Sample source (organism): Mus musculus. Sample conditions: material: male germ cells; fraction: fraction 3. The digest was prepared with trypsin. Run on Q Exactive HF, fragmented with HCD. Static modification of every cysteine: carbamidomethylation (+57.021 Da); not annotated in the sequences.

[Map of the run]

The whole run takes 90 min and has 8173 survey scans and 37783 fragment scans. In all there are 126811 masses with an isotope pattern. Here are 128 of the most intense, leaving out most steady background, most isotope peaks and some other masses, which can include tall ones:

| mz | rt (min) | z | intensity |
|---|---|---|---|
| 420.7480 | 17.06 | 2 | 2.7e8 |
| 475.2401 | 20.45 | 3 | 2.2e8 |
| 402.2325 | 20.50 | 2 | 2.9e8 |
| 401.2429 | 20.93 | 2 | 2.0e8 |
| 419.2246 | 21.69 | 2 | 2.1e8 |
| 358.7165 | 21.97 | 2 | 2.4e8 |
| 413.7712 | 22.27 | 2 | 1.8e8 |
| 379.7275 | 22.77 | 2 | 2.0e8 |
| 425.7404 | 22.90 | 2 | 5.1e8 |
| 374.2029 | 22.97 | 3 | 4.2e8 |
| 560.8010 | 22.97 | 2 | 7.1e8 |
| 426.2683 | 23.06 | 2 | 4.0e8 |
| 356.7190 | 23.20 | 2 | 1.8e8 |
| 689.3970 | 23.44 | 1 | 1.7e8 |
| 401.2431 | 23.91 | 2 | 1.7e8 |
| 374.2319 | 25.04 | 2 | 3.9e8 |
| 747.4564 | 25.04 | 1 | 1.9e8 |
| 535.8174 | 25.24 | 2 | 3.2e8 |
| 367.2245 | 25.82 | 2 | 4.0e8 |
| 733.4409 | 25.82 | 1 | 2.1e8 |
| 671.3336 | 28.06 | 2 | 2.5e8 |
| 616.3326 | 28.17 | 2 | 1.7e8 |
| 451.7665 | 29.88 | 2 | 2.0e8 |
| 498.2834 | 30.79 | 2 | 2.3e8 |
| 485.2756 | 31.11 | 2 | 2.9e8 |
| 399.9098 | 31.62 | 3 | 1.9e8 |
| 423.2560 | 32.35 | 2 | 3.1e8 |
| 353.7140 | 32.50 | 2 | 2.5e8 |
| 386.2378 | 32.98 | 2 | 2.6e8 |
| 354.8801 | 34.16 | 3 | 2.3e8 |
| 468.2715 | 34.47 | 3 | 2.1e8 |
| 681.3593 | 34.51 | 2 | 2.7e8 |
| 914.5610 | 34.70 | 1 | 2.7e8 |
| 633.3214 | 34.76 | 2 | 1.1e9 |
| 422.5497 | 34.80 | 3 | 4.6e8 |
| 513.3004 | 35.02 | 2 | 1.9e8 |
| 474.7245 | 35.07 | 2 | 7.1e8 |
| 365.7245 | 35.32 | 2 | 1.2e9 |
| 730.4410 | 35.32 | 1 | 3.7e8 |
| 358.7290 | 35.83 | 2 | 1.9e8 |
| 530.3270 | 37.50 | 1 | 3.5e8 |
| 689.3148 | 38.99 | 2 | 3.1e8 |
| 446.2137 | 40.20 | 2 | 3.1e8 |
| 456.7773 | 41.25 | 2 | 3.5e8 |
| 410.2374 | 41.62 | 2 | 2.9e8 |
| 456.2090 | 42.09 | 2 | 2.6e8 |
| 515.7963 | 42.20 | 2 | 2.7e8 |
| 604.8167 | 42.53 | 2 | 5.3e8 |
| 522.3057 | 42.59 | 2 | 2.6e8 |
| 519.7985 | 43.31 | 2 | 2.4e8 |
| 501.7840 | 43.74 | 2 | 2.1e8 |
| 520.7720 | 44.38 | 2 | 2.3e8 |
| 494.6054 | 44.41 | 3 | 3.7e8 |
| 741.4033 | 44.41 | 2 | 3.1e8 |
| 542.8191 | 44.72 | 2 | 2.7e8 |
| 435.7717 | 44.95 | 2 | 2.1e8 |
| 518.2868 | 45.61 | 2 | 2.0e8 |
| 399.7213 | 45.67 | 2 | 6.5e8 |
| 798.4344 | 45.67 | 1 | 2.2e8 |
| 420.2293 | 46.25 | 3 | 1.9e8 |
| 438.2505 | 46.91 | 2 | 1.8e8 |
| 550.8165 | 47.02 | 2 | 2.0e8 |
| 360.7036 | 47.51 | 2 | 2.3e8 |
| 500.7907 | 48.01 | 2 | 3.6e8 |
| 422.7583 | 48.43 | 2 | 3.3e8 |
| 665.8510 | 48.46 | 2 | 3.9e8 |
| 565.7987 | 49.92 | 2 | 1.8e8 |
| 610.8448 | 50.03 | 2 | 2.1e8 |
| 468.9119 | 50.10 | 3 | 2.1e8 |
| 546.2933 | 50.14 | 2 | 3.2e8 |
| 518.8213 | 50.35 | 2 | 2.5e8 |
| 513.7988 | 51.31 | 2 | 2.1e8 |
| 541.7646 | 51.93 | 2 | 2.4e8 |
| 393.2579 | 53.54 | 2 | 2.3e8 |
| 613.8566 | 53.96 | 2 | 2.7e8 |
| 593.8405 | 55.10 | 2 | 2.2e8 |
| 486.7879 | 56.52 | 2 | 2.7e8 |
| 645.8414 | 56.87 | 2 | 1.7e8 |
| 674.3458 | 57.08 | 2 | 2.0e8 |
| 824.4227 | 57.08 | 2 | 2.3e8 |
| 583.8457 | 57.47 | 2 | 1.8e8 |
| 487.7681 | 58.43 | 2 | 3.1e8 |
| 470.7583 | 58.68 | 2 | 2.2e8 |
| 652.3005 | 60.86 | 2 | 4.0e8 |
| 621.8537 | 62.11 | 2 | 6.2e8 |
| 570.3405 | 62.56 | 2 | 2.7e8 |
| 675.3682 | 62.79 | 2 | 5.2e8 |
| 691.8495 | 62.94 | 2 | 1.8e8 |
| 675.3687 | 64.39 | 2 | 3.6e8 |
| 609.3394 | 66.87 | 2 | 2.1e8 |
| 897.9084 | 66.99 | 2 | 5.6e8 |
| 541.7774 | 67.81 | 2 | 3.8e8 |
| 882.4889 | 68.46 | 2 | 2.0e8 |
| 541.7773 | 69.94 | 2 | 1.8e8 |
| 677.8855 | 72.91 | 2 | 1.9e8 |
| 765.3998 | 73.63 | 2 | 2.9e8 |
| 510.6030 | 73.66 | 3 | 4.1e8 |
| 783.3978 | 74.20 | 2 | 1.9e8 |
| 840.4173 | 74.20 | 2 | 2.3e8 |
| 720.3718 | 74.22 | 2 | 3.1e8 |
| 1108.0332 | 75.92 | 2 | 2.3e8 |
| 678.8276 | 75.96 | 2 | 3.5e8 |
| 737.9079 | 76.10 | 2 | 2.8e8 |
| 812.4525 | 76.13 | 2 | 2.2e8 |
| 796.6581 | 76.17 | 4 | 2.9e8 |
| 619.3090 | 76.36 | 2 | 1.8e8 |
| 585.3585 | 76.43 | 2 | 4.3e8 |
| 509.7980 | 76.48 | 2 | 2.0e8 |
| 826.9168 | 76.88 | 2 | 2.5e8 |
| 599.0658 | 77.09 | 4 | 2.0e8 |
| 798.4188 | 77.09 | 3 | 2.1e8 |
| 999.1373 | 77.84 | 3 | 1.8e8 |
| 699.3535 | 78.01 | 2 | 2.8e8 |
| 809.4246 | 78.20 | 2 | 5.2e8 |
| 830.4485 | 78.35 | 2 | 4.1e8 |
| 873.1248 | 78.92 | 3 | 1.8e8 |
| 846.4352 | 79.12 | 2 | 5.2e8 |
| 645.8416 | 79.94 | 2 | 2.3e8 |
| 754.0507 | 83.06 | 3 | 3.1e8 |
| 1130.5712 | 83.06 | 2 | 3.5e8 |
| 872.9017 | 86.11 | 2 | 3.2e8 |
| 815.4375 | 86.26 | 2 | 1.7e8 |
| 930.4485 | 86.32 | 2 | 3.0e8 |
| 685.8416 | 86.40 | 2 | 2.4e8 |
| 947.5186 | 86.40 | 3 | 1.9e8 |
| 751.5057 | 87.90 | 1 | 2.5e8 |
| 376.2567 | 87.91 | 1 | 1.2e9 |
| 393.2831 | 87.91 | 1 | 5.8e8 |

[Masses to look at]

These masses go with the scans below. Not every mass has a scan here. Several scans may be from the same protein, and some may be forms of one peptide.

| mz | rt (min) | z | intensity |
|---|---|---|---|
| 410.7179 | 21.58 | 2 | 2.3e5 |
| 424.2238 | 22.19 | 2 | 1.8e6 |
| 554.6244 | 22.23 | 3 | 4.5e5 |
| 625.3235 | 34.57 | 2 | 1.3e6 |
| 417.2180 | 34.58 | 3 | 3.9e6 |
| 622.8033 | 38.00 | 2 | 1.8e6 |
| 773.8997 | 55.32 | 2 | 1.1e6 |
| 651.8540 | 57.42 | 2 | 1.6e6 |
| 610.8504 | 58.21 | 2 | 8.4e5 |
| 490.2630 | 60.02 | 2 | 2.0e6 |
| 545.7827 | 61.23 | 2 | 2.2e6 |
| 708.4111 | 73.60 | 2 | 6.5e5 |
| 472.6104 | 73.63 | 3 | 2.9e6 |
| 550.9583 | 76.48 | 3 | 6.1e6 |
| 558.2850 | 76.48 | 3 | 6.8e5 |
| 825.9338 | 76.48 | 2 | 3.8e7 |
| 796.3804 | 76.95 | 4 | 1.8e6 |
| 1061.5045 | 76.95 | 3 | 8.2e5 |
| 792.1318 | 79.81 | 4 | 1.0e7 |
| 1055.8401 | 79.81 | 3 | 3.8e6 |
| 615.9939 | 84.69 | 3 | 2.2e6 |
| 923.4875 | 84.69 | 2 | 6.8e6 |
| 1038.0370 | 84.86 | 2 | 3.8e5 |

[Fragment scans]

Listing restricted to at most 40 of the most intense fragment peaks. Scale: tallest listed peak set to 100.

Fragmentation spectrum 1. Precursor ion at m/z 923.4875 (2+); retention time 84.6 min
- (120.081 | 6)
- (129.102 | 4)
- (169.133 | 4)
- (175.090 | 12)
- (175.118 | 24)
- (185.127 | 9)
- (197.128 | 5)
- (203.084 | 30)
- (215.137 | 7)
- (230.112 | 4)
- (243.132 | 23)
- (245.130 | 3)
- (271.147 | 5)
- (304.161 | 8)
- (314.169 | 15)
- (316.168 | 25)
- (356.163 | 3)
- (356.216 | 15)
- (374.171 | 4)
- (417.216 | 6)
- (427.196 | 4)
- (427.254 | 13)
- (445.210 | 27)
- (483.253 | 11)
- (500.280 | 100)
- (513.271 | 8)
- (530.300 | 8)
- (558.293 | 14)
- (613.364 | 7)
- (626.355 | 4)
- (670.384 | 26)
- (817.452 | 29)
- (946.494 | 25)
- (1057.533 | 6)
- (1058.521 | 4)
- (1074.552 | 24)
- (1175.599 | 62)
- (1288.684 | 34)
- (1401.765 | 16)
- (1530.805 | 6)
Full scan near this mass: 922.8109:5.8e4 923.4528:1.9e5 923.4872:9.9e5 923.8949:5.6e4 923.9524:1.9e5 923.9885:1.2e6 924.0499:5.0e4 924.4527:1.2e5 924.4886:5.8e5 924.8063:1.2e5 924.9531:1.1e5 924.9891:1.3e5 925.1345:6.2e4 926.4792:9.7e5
Peak assignments: 175.118 y1 +R; 304.161 y2 +E; 500.280 y4 +PV; 613.364 y5 +I; 670.384 y6 +G; 817.452 y7 +F; 946.494 y8 +E; 1074.552 y9 +Q; 1175.599 y10 +T; 1288.684 y11 +L; 1401.765 y12 +L; 1530.805 y13 +E; 203.084 b2 +MA; 316.168 b3 +L; 445.210 b4 +E; 558.293 b5 +L; 483.253 y4-NH3; 1057.533 y9-NH3; 427.196 b4-H2O; 175.090 a2; 417.216 a4; 530.300 a5; 169.133 int(PV-CO); 185.127 int(AL); 197.128 int(PV); 215.137 int(LT); 230.112 int(TQ); 243.132 int(LE); 314.169 int(ALE); 356.216 int(LEL); 427.254 int(ALEL); 120.081 immonium F
Match: MALELLTQEFGIPVER - 99%
From: Alanine--tRNA ligase, cytoplasmic (Aars1, Q8BGQ7)

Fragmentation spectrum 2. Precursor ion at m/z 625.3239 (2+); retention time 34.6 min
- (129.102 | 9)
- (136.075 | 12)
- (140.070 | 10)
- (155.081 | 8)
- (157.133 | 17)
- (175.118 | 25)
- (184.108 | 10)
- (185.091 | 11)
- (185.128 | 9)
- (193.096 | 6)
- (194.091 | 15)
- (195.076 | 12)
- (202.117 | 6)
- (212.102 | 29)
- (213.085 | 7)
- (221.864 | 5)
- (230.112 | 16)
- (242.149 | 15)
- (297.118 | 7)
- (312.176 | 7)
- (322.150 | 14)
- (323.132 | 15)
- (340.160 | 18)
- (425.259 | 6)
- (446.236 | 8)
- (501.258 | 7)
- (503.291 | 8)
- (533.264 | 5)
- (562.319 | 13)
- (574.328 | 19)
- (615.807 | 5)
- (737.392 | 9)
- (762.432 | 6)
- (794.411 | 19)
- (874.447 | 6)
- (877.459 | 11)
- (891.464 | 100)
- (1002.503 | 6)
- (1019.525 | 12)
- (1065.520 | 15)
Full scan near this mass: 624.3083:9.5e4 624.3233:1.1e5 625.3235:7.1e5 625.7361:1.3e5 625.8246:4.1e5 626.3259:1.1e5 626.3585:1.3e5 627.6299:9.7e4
Peak assignments: 175.118 y1 +R; 312.176 y2 +H; 425.259 y3 +I; 562.319 y4 +H; 762.432 y6 +TV; 877.459 y7 +D; 1065.520 y9 +GM; 533.264 y9++; 185.128 b2 +AL; 242.149 b3 +G; 157.133 a2
Match: ALGMDTVHIHR - 99%
From: 5-oxoprolinase (Oplah, Q8K010)

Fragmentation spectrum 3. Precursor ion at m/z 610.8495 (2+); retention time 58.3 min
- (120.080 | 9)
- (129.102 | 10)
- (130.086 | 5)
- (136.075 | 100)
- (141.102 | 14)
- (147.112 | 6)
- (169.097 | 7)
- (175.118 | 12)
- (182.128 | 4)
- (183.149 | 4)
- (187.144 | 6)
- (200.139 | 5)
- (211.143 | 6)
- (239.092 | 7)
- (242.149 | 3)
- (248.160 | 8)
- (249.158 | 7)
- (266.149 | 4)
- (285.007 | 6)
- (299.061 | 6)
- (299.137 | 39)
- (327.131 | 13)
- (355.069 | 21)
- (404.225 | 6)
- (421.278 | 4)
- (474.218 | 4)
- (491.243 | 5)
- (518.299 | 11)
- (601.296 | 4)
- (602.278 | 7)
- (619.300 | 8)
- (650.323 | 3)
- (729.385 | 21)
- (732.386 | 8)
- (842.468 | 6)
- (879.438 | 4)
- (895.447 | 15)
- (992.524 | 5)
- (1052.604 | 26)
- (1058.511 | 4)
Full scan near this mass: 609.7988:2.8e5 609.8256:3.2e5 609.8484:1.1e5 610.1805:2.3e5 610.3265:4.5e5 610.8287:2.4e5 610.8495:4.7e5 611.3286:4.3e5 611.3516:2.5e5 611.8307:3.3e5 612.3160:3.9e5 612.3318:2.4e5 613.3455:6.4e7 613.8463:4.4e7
Peak assignments: 175.118 y1 +R; 404.225 y3 +TQ; 729.385 y6 +PLD; 842.468 y7 +L; 1052.604 y9 +PL; 169.097 b2 +AP; 266.149 b3 +P; 518.299 y9-NH3++; 141.102 a2; 421.278 int(PPLL)
Match: APPLLPLDTQR - 99%
From: Putative GTP-binding protein 6 (Gtpbp6, Q3U6U5)

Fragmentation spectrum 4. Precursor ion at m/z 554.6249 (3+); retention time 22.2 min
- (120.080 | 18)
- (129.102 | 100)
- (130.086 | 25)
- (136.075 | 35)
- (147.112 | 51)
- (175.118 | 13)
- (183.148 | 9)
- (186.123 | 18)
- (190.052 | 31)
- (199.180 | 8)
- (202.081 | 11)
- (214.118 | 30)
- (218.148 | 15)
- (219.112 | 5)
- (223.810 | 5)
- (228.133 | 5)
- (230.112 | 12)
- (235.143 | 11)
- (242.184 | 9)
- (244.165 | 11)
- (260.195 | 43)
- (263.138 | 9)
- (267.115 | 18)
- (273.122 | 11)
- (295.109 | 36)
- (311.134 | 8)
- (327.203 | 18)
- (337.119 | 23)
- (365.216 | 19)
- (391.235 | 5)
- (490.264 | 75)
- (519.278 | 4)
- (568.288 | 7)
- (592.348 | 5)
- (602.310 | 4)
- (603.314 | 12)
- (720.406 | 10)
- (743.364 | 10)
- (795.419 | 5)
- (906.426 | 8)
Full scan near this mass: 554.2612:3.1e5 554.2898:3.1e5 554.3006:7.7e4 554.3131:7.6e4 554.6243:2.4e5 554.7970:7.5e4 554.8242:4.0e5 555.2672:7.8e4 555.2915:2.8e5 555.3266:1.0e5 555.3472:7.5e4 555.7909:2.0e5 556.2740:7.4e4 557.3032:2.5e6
Peak assignments: 147.112 y1 +K; 519.278 y5; 743.364 y7 +SH; 906.426 y8 +Y; 129.102 y1-H2O; 130.086 y1-NH3; 136.075 immonium Y
Match: KVTQANLYSHAEATK as its M+1 isotope - 80%
From: PC-esterase domain-containing protein 1B (Pced1b, Q8BGX1), if the peptide is right

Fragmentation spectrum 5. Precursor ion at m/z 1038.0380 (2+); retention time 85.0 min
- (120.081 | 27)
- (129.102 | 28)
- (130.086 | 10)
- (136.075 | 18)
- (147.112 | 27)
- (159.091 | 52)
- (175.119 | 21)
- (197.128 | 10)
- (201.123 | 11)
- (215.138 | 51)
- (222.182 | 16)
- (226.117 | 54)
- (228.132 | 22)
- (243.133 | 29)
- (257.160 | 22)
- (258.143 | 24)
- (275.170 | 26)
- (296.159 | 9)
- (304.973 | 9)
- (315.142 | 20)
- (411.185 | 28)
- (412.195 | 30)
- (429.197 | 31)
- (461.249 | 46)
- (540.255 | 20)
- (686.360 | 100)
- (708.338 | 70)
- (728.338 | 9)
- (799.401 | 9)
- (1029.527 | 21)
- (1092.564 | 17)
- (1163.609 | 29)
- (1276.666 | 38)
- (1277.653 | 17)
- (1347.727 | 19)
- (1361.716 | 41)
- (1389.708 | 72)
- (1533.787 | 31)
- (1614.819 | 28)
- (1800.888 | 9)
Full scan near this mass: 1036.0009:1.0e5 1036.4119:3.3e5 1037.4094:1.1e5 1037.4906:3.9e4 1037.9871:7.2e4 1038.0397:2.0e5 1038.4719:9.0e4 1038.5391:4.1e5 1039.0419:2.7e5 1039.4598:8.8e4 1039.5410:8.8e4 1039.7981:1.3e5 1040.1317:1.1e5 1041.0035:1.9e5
Peak assignments: nothing assigned
Match: not identified

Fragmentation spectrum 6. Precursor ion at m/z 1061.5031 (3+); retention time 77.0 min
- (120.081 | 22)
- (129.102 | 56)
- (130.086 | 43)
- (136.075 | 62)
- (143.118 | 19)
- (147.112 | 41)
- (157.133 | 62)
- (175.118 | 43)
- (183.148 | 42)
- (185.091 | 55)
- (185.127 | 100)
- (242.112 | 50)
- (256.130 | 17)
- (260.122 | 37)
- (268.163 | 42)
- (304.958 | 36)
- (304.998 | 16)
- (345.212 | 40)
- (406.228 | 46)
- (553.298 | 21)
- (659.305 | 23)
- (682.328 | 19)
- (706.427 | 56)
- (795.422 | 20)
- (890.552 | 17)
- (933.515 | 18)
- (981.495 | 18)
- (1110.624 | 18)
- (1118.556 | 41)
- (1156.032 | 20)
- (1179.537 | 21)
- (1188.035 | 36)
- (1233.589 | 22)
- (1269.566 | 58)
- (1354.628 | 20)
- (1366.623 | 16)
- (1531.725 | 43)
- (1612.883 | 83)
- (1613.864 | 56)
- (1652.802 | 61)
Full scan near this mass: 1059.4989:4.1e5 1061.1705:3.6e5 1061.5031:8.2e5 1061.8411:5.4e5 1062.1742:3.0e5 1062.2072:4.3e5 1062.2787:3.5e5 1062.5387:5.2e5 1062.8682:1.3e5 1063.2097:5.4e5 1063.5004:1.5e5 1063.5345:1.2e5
Peak assignments: 147.112 y1 +K; 406.228 y4 +SAT; 553.298 y5 +F; 682.328 y6 +E; 795.422 y7 +L; 981.495 y8 +W; 1118.556 y9 +H; 1233.589 y10 +D; 1188.035 y20++; 1269.566 y21++ +Y; 1354.628 y23++ +GL; 185.127 b2 +IA; 129.102 y1-H2O; 130.086 y1-NH3; 1179.537 y20-NH3++; 268.163 b3-H2O; 157.133 a2; 242.112 int(SAT-H2O); 260.122 int(SAT); 120.081 immonium F; 136.075 immonium Y
Match: IATTSGLYGTNLM(+15.99)EHTEIDHWLEFSATK as its M+1 isotope - 90%
From: Bifunctional glutamate/proline--tRNA ligase (Eprs1, Q8CGC7)

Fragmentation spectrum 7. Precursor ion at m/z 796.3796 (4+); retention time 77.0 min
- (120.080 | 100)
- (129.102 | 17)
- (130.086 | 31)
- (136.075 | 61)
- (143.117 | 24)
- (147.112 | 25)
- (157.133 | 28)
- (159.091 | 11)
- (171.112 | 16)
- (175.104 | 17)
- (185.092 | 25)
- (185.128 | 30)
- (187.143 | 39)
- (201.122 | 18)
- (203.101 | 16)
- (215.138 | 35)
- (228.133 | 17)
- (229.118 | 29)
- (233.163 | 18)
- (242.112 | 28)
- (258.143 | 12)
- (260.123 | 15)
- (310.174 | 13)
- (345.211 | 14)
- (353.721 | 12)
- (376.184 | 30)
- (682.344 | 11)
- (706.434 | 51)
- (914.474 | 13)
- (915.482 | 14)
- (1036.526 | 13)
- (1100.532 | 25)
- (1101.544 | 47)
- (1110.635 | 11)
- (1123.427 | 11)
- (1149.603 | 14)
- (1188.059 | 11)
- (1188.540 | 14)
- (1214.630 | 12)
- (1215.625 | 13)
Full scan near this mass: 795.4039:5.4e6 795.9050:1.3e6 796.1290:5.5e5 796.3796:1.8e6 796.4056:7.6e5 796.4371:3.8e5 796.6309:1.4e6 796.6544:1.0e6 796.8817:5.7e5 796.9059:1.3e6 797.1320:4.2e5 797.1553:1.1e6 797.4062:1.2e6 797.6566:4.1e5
Peak assignments: 147.112 y1 +K; 682.344 y6; 1188.059 y20++; 185.128 b2 +IA; 129.102 y1-H2O; 130.086 y1-NH3; 1100.532 y9-H2O; 1101.544 y9-NH3; 157.133 a2; 143.117 int(GL-CO); 171.112 int(GL); 185.092 int(TT-H2O); 201.122 int(ID-CO); 203.101 int(TT); 228.133 int(NL); 229.118 int(ID); 242.112 int(SAT-H2O); 258.143 int(SGL); 260.123 int(SAT); 120.080 immonium F; 136.075 immonium Y; 159.091 immonium W
Match: IATTSGLYGTNLM(+15.99)EHTEIDHWLEFSATK as its M+1 isotope - 60%
From: Bifunctional glutamate/proline--tRNA ligase (Eprs1, Q8CGC7), if the peptide is right

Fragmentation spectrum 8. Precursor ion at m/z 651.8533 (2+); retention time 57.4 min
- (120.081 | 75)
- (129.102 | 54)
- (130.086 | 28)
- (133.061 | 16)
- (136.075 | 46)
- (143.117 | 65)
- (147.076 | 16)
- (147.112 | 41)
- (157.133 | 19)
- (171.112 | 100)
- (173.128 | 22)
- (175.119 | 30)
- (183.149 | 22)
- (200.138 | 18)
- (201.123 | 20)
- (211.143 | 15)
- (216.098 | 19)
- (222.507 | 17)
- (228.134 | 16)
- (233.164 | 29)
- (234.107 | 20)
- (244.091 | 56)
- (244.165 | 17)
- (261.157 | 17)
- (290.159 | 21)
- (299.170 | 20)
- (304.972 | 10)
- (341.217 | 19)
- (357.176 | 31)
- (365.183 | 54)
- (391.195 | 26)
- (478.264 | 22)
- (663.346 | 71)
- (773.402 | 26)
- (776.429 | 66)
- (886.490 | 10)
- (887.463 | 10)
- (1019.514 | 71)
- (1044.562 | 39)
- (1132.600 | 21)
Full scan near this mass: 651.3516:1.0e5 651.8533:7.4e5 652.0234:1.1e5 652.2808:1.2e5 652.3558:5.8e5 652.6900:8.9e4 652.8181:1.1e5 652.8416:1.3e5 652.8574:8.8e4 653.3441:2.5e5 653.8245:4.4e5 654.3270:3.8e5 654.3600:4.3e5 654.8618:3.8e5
Peak assignments: 147.112 y1 +K; 365.183 y3 +SM; 478.264 y4 +I; 663.346 y6 +GQ; 776.429 y7 +I; 1019.514 y9 +N(+0.98)Q; 1132.600 y10 +L; 171.112 b2 +VA; 129.102 y1-H2O; 130.086 y1-NH3; 887.463 y8-NH3; 143.117 a2; 173.128 int(IS-CO); 201.123 int(IS); 216.098 int(N(+0.98)Q-CO); 244.091 int(N(+0.98)Q); 299.170 int(QIG); 357.176 int(LN(+0.98)Q)
Match: VALN(+0.98)QIGQISMK - 98%
From: Ribosome-recycling factor, mitochondrial (Mrrf, Q9D6S7)

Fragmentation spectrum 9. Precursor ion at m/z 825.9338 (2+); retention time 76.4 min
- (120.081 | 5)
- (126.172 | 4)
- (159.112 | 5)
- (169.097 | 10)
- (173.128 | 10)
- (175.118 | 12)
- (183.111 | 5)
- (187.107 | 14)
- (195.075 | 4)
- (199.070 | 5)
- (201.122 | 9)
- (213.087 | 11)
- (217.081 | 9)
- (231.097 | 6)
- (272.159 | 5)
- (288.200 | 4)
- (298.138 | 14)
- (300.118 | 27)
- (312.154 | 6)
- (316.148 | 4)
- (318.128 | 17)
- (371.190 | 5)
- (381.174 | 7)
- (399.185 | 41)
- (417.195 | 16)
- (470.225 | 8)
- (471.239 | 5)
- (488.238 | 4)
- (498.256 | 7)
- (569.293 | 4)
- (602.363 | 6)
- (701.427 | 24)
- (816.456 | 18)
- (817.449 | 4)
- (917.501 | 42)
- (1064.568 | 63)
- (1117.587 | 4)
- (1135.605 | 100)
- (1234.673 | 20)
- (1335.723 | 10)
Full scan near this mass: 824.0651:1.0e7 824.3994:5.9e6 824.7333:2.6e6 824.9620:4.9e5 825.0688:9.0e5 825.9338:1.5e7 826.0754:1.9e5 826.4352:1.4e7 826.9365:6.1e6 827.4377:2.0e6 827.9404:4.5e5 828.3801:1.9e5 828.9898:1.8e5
Peak assignments: 175.118 y1 +R; 288.200 y2 +L; 602.363 y5 +NSI; 701.427 y6 +V; 816.456 y7 +D; 917.501 y8 +T; 1064.568 y9 +F; 1135.605 y10 +A; 1234.673 y11 +V; 1335.723 y12 +T; 187.107 b2 +VS; 316.148 b3 +E; 417.195 b4 +T; 1117.587 y10-H2O; 169.097 b2-H2O; 298.138 b3-H2O; 399.185 b4-H2O; 498.256 b5-H2O; 569.293 b6-H2O; 159.112 a2; 173.128 int(TV-CO); 183.111 int(TV-H2O); 199.070 int(SE-H2O); 201.122 int(TV); 213.087 int(ET-H2O); 217.081 int(SE); 231.097 int(ET); 272.159 int(TVA); 300.118 int(SET-H2O); 318.128 int(SET); 120.081 immonium F
Match: VSETVAFTDVNSILR - 99%
From: Bifunctional glutamate/proline--tRNA ligase (Eprs1, Q8CGC7)

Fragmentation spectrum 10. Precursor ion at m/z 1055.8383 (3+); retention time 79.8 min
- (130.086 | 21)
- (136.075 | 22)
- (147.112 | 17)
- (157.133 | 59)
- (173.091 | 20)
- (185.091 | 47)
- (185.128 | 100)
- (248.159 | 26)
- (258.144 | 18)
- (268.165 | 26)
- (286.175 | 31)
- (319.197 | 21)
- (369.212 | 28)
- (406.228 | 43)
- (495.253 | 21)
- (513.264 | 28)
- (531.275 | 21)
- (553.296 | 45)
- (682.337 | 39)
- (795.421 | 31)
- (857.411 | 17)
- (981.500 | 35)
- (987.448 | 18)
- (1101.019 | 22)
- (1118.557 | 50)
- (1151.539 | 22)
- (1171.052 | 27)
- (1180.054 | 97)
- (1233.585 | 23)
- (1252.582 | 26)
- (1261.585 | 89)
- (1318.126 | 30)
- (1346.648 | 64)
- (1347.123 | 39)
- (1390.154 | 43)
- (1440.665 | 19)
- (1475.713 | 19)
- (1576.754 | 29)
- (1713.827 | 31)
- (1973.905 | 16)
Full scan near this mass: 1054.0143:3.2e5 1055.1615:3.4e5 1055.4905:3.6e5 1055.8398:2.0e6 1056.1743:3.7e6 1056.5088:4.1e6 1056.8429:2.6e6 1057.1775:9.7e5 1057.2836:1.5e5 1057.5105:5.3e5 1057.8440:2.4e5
Peak assignments: 147.112 y1 +K; 248.159 y2 +T; 319.197 y3 +A; 406.228 y4 +S; 553.296 y5 +F; 682.337 y6 +E; 795.421 y7 +L; 981.500 y8 +W; 1118.557 y9 +H; 1233.585 y10 +D; 1475.713 y12 +EI; 1576.754 y13 +T; 1713.827 y14 +H; 857.411 y14++; 1973.905 y16 +ME; 987.448 y16++; 1101.019 y18++ +NL; 1151.539 y19++ +T; 1180.054 y20++ +G; 1261.585 y21++ +Y; 1318.126 y22++ +L; 1390.154 y24++ +SG; 1440.665 y25++ +T; 185.128 b2 +IA; 286.175 b3 +T; 531.275 b6 +TSG; 130.086 y1-NH3; 1171.052 y20-H2O++; 1252.582 y21-H2O++; 268.165 b3-H2O; 369.212 b4-H2O; 513.264 b6-H2O; 157.133 a2; 173.091 int(AT); 258.144 int(SGL); 136.075 immonium Y
Match: IATTSGLYGTNLMEHTEIDHWLEFSATK - 99%
From: Bifunctional glutamate/proline--tRNA ligase (Eprs1, Q8CGC7)

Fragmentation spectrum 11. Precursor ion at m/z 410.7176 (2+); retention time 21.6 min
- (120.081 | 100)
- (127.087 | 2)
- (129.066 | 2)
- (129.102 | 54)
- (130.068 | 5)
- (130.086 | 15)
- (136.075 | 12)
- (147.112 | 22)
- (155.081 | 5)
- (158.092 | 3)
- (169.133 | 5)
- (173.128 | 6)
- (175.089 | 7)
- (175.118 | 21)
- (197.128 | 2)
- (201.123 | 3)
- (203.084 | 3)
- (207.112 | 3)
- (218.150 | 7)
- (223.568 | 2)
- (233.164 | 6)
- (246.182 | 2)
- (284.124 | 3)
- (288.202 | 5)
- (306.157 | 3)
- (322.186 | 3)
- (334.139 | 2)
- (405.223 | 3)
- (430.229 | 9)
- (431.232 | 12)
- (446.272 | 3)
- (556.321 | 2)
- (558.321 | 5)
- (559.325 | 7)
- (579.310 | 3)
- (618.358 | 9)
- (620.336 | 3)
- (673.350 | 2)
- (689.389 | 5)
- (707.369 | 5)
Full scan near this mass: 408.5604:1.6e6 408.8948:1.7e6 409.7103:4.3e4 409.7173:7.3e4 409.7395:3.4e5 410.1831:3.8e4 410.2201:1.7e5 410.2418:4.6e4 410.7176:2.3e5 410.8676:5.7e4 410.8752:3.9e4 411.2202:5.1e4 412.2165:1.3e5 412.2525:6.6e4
Peak assignments: 175.118 y1 +R; 288.202 y2 +I; 446.272 y4 +AS; 618.358 y6 +AT; 689.389 y7 +A; 203.084 b2 +MA; 158.092 y1-NH3; 175.089 a2
Match: MAATASIR - 90%
From: Sec1 family domain-containing protein 1 (Scfd1, Q8BRF7)

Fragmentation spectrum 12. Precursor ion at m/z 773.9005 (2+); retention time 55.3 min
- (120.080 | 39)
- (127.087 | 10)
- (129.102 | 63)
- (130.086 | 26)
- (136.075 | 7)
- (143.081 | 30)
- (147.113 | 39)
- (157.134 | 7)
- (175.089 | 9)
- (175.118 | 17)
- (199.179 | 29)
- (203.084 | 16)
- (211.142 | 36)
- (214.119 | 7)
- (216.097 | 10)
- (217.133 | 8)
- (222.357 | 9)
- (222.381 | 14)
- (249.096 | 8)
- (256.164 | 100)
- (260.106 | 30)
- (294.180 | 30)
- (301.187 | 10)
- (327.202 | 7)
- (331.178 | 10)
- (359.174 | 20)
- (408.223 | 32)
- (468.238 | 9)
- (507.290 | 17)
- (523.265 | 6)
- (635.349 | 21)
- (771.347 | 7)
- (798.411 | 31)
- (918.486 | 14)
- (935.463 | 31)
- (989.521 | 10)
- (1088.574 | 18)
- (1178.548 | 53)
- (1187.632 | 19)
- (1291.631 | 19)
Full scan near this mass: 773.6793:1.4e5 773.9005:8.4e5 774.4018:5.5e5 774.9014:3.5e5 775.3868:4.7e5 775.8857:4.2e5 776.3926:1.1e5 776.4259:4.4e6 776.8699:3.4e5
Peak assignments: 147.113 y1 +K; 294.180 y2 +F; 408.223 y3 +N; 507.290 y4 +V; 635.349 y5 +Q; 798.411 y6 +Y; 935.463 y7 +H; 468.238 y7++; 1178.548 y9 +N(+0.98)Q; 1291.631 y10 +L; 143.081 b2 +AA; 256.164 b3 +L; 129.102 y1-H2O; 130.086 y1-NH3; 214.119 int(VN); 120.080 immonium F; 136.075 immonium Y
Match: AALLN(+0.98)QHYQVNFK - 90%; AALLNQ(+0.98)HYQVNFK - 5%
Localization is not certain.
From: Bifunctional glutamate/proline--tRNA ligase (Eprs1, Q8CGC7)

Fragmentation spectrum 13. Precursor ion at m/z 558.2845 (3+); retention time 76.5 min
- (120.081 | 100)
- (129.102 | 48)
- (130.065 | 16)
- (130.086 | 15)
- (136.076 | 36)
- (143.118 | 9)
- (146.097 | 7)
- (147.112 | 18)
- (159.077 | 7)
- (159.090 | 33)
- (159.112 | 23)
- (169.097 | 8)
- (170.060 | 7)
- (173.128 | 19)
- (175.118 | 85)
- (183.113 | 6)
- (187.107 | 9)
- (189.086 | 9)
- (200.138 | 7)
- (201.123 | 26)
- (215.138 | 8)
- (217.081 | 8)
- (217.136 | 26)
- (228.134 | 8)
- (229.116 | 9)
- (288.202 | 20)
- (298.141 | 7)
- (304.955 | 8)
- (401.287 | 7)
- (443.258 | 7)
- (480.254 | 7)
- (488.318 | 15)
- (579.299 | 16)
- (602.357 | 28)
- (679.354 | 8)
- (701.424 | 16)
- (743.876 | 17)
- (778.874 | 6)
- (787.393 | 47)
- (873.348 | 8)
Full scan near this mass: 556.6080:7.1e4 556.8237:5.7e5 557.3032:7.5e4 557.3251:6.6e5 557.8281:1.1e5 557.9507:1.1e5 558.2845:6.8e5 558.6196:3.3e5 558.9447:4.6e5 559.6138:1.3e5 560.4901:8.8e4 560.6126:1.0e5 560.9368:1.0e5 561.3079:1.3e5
Against scan 9, this peptide measures about 21.98 Da heavier. Recurring here: scan 9's b2, y1, y2, y5 and y6.
Peak assignments: 175.118 y1 +R; 288.202 y2 +L; 401.287 y3 +I; 488.318 y4 +S; 602.357 y5 +N; 701.424 y6 +V; 579.299 y10++; 679.354 y12++ +TV; 743.876 y13++ +E; 787.393 y14++ +S; 187.107 b2 +VS; 778.874 y14-NH3++; 169.097 b2-H2O; 298.141 b3-H2O; 159.112 a2; 173.128 int(TV-CO); 183.113 int(TV-H2O); 189.086 int(SE-CO); 201.123 int(TV); 217.081 int(SE); 120.081 immonium F
Match: VSETVAFTDVNSILR and a sodium ion in place of a proton (+21.982 Da), position not fixed by the fragments - 90%
From: Bifunctional glutamate/proline--tRNA ligase (Eprs1, Q8CGC7)

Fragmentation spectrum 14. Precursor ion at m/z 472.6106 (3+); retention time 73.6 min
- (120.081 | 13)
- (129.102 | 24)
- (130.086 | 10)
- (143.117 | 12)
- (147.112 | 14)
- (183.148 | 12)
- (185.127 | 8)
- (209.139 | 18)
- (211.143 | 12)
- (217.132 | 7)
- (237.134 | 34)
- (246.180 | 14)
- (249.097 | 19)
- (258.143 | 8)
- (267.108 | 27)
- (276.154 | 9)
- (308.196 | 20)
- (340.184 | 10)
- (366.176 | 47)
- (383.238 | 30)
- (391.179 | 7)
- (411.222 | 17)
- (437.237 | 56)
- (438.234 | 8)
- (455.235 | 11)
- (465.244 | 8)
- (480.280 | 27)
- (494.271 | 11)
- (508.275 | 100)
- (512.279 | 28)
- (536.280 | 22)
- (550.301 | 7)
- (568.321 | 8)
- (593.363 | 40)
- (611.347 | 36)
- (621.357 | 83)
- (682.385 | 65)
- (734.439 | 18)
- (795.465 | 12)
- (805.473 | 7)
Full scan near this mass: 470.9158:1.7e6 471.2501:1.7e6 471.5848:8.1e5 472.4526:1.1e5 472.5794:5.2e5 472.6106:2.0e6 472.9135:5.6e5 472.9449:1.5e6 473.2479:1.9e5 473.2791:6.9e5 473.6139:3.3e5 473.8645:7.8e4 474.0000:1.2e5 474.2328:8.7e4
Peak assignments: 147.112 y1 +K; 246.180 y2 +V; 383.238 y3 +H; 512.279 y4 +E; 611.347 y5 +V; 682.385 y6 +A; 795.465 y7 +L; 308.196 b3 +PPL; 437.237 b4 +E; 508.275 b5 +A; 621.357 b6 +L; 734.439 b7 +L; 805.473 b8 +A; 129.102 y1-H2O; 130.086 y1-NH3; 494.271 y4-H2O; 480.280 a5; 593.363 a6; 183.148 int(PL-CO); 185.127 int(AL); 209.139 int(HV-CO); 211.143 int(PL); 237.134 int(HV); 249.097 int(EH-H2O); 267.108 int(EH); 340.184 int(PLE); 366.176 int(VEH); 411.222 int(PLEA); 465.244 int(VEHV)
Match: PPLEALLAVEHVK - 99%
From: Bifunctional glutamate/proline--tRNA ligase (Eprs1, Q8CGC7)

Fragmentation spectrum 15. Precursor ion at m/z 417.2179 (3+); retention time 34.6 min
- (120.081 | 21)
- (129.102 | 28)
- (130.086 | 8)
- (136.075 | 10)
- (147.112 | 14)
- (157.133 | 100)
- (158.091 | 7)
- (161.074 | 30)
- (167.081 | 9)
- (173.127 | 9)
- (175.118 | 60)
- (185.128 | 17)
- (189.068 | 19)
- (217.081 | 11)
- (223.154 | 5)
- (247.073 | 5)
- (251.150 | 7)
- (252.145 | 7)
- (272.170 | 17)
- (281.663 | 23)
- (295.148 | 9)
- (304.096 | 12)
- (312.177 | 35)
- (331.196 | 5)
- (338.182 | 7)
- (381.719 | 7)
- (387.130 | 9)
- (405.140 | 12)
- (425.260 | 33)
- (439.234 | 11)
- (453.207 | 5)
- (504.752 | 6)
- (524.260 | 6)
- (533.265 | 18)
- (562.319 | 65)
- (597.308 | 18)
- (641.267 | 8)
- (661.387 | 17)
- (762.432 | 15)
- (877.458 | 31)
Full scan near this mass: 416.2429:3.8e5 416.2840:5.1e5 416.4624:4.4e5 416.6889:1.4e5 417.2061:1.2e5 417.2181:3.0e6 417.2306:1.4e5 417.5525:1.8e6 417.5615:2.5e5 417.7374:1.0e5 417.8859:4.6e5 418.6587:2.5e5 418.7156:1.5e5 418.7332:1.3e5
Same neutral mass as scan 2, in a different charge state and at about the same time. Recurring here: scan 2's b2, y1, y2, y3, y4, y6, y7 and y9++.
Peak assignments: 175.118 y1 +R; 312.177 y2 +H; 425.260 y3 +I; 562.319 y4 +H; 281.663 y4++; 661.387 y5 +V; 331.196 y5++; 762.432 y6 +T; 381.719 y6++; 877.458 y7 +D; 439.234 y7++; 504.752 y8++ +M; 533.265 y9++ +G; 185.128 b2 +AL; 158.091 y1-NH3; 295.148 y2-NH3; 524.260 y9-H2O++; 157.133 a2; 161.074 int(GM-CO); 189.068 int(GM); 217.081 int(DT); 223.154 int(HI-CO); 247.073 int(MD); 251.150 int(HI); 304.096 int(GMD); 338.182 int(TVH); 405.140 int(GMDT); 453.207 int(DTVH)
Match: ALGMDTVHIHR - 99%
From: 5-oxoprolinase (Oplah, Q8K010)

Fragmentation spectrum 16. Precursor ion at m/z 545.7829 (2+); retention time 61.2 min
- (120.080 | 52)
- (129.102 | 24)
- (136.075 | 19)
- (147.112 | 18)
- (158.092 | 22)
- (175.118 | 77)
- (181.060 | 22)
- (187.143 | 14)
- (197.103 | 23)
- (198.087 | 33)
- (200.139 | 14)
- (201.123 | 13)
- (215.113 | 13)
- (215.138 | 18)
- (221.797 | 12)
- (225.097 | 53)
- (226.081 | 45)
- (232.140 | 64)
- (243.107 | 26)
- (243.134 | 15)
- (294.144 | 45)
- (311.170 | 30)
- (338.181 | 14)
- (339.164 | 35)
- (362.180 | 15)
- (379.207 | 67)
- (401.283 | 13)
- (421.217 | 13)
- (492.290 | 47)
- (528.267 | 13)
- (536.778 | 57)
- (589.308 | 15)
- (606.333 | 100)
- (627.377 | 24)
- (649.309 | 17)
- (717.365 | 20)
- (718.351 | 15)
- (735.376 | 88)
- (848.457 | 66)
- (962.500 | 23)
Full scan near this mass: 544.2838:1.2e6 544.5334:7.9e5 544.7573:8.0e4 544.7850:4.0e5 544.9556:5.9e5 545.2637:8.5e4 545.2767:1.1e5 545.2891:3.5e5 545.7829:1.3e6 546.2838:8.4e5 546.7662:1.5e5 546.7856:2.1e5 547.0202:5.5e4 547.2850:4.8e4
Peak assignments: 175.118 y1 +R; 232.140 y2 +G; 379.207 y3 +F; 492.290 y4 +L; 606.333 y5 +N; 735.376 y6 +E; 848.457 y7 +L; 962.500 y8 +N; 243.107 b2 +QN; 158.092 y1-NH3; 362.180 y3-NH3; 589.308 y5-NH3; 717.365 y6-H2O; 718.351 y6-NH3; 225.097 b2-H2O; 226.081 b2-NH3; 338.181 b3-H2O; 339.164 b3-NH3; 215.113 a2; 536.778 parent-H2O++; 215.138 int(LE-CO); 243.134 int(LE); 120.080 immonium F
Match: QNLENLFGR - 99%
From: PC-esterase domain-containing protein 1B (Pced1b, Q8BGX1)
Probably co-isolated: TRYPMLENPEILR (3+, m/z 544.62): 401.283 y3; 421.217 b3; 627.377 y5; 649.309 b5

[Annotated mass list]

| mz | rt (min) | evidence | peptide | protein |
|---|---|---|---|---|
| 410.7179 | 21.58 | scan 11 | MAATASIR | Scfd1 |
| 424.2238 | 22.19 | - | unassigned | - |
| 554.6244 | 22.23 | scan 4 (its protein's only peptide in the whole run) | KVTQANLYSHAEATK as its M+1 isotope (uncertain) | Pced1b, if the peptide is right (rests on one peptide) |
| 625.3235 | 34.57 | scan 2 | ALGMDTVHIHR | Oplah |
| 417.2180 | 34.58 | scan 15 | ALGMDTVHIHR | Oplah |
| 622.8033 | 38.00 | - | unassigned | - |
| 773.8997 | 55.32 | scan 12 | AALLN(+0.98)QHYQVNFK (site uncertain) | Eprs1 |
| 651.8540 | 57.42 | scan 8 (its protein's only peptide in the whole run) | VALN(+0.98)QIGQISMK | Mrrf (rests on one peptide) |
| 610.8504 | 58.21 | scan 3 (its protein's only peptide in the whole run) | APPLLPLDTQR | Gtpbp6 (rests on one peptide) |
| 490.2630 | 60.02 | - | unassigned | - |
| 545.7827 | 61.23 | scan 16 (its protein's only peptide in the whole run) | QNLENLFGR | Pced1b (rests on one peptide) |
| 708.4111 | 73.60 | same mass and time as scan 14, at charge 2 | PPLEALLAVEHVK | Eprs1 |
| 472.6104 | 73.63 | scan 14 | PPLEALLAVEHVK | Eprs1 |
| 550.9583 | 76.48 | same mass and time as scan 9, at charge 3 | VSETVAFTDVNSILR | Eprs1 |
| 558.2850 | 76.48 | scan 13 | VSETVAFTDVNSILR with a sodium ion in place of a proton (+21.982 Da); the site is not settled | Eprs1 |
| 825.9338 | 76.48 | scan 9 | VSETVAFTDVNSILR | Eprs1 |
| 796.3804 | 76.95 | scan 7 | IATTSGLYGTNLM(+15.99)EHTEIDHWLEFSATK as its M+1 isotope (uncertain) | Eprs1, if the peptide is right |
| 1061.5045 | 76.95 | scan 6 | IATTSGLYGTNLM(+15.99)EHTEIDHWLEFSATK as its M+1 isotope | Eprs1 |
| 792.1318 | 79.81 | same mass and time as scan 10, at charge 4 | IATTSGLYGTNLMEHTEIDHWLEFSATK | Eprs1 |
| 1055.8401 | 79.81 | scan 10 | IATTSGLYGTNLMEHTEIDHWLEFSATK | Eprs1 |
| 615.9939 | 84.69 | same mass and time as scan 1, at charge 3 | MALELLTQEFGIPVER | Aars1 |
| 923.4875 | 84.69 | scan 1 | MALELLTQEFGIPVER | Aars1 |
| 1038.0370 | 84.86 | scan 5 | unassigned | - |

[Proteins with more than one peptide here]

- Scans 6, 9, 10, 12, 13 and 14: 4 peptides of Bifunctional glutamate/proline--tRNA ligase (Eprs1, Q8CGC7). These scans cover residues 13-25, 42-56, 61-88 and 217-229 of its 1512 residues. Scan 7 may belong here too.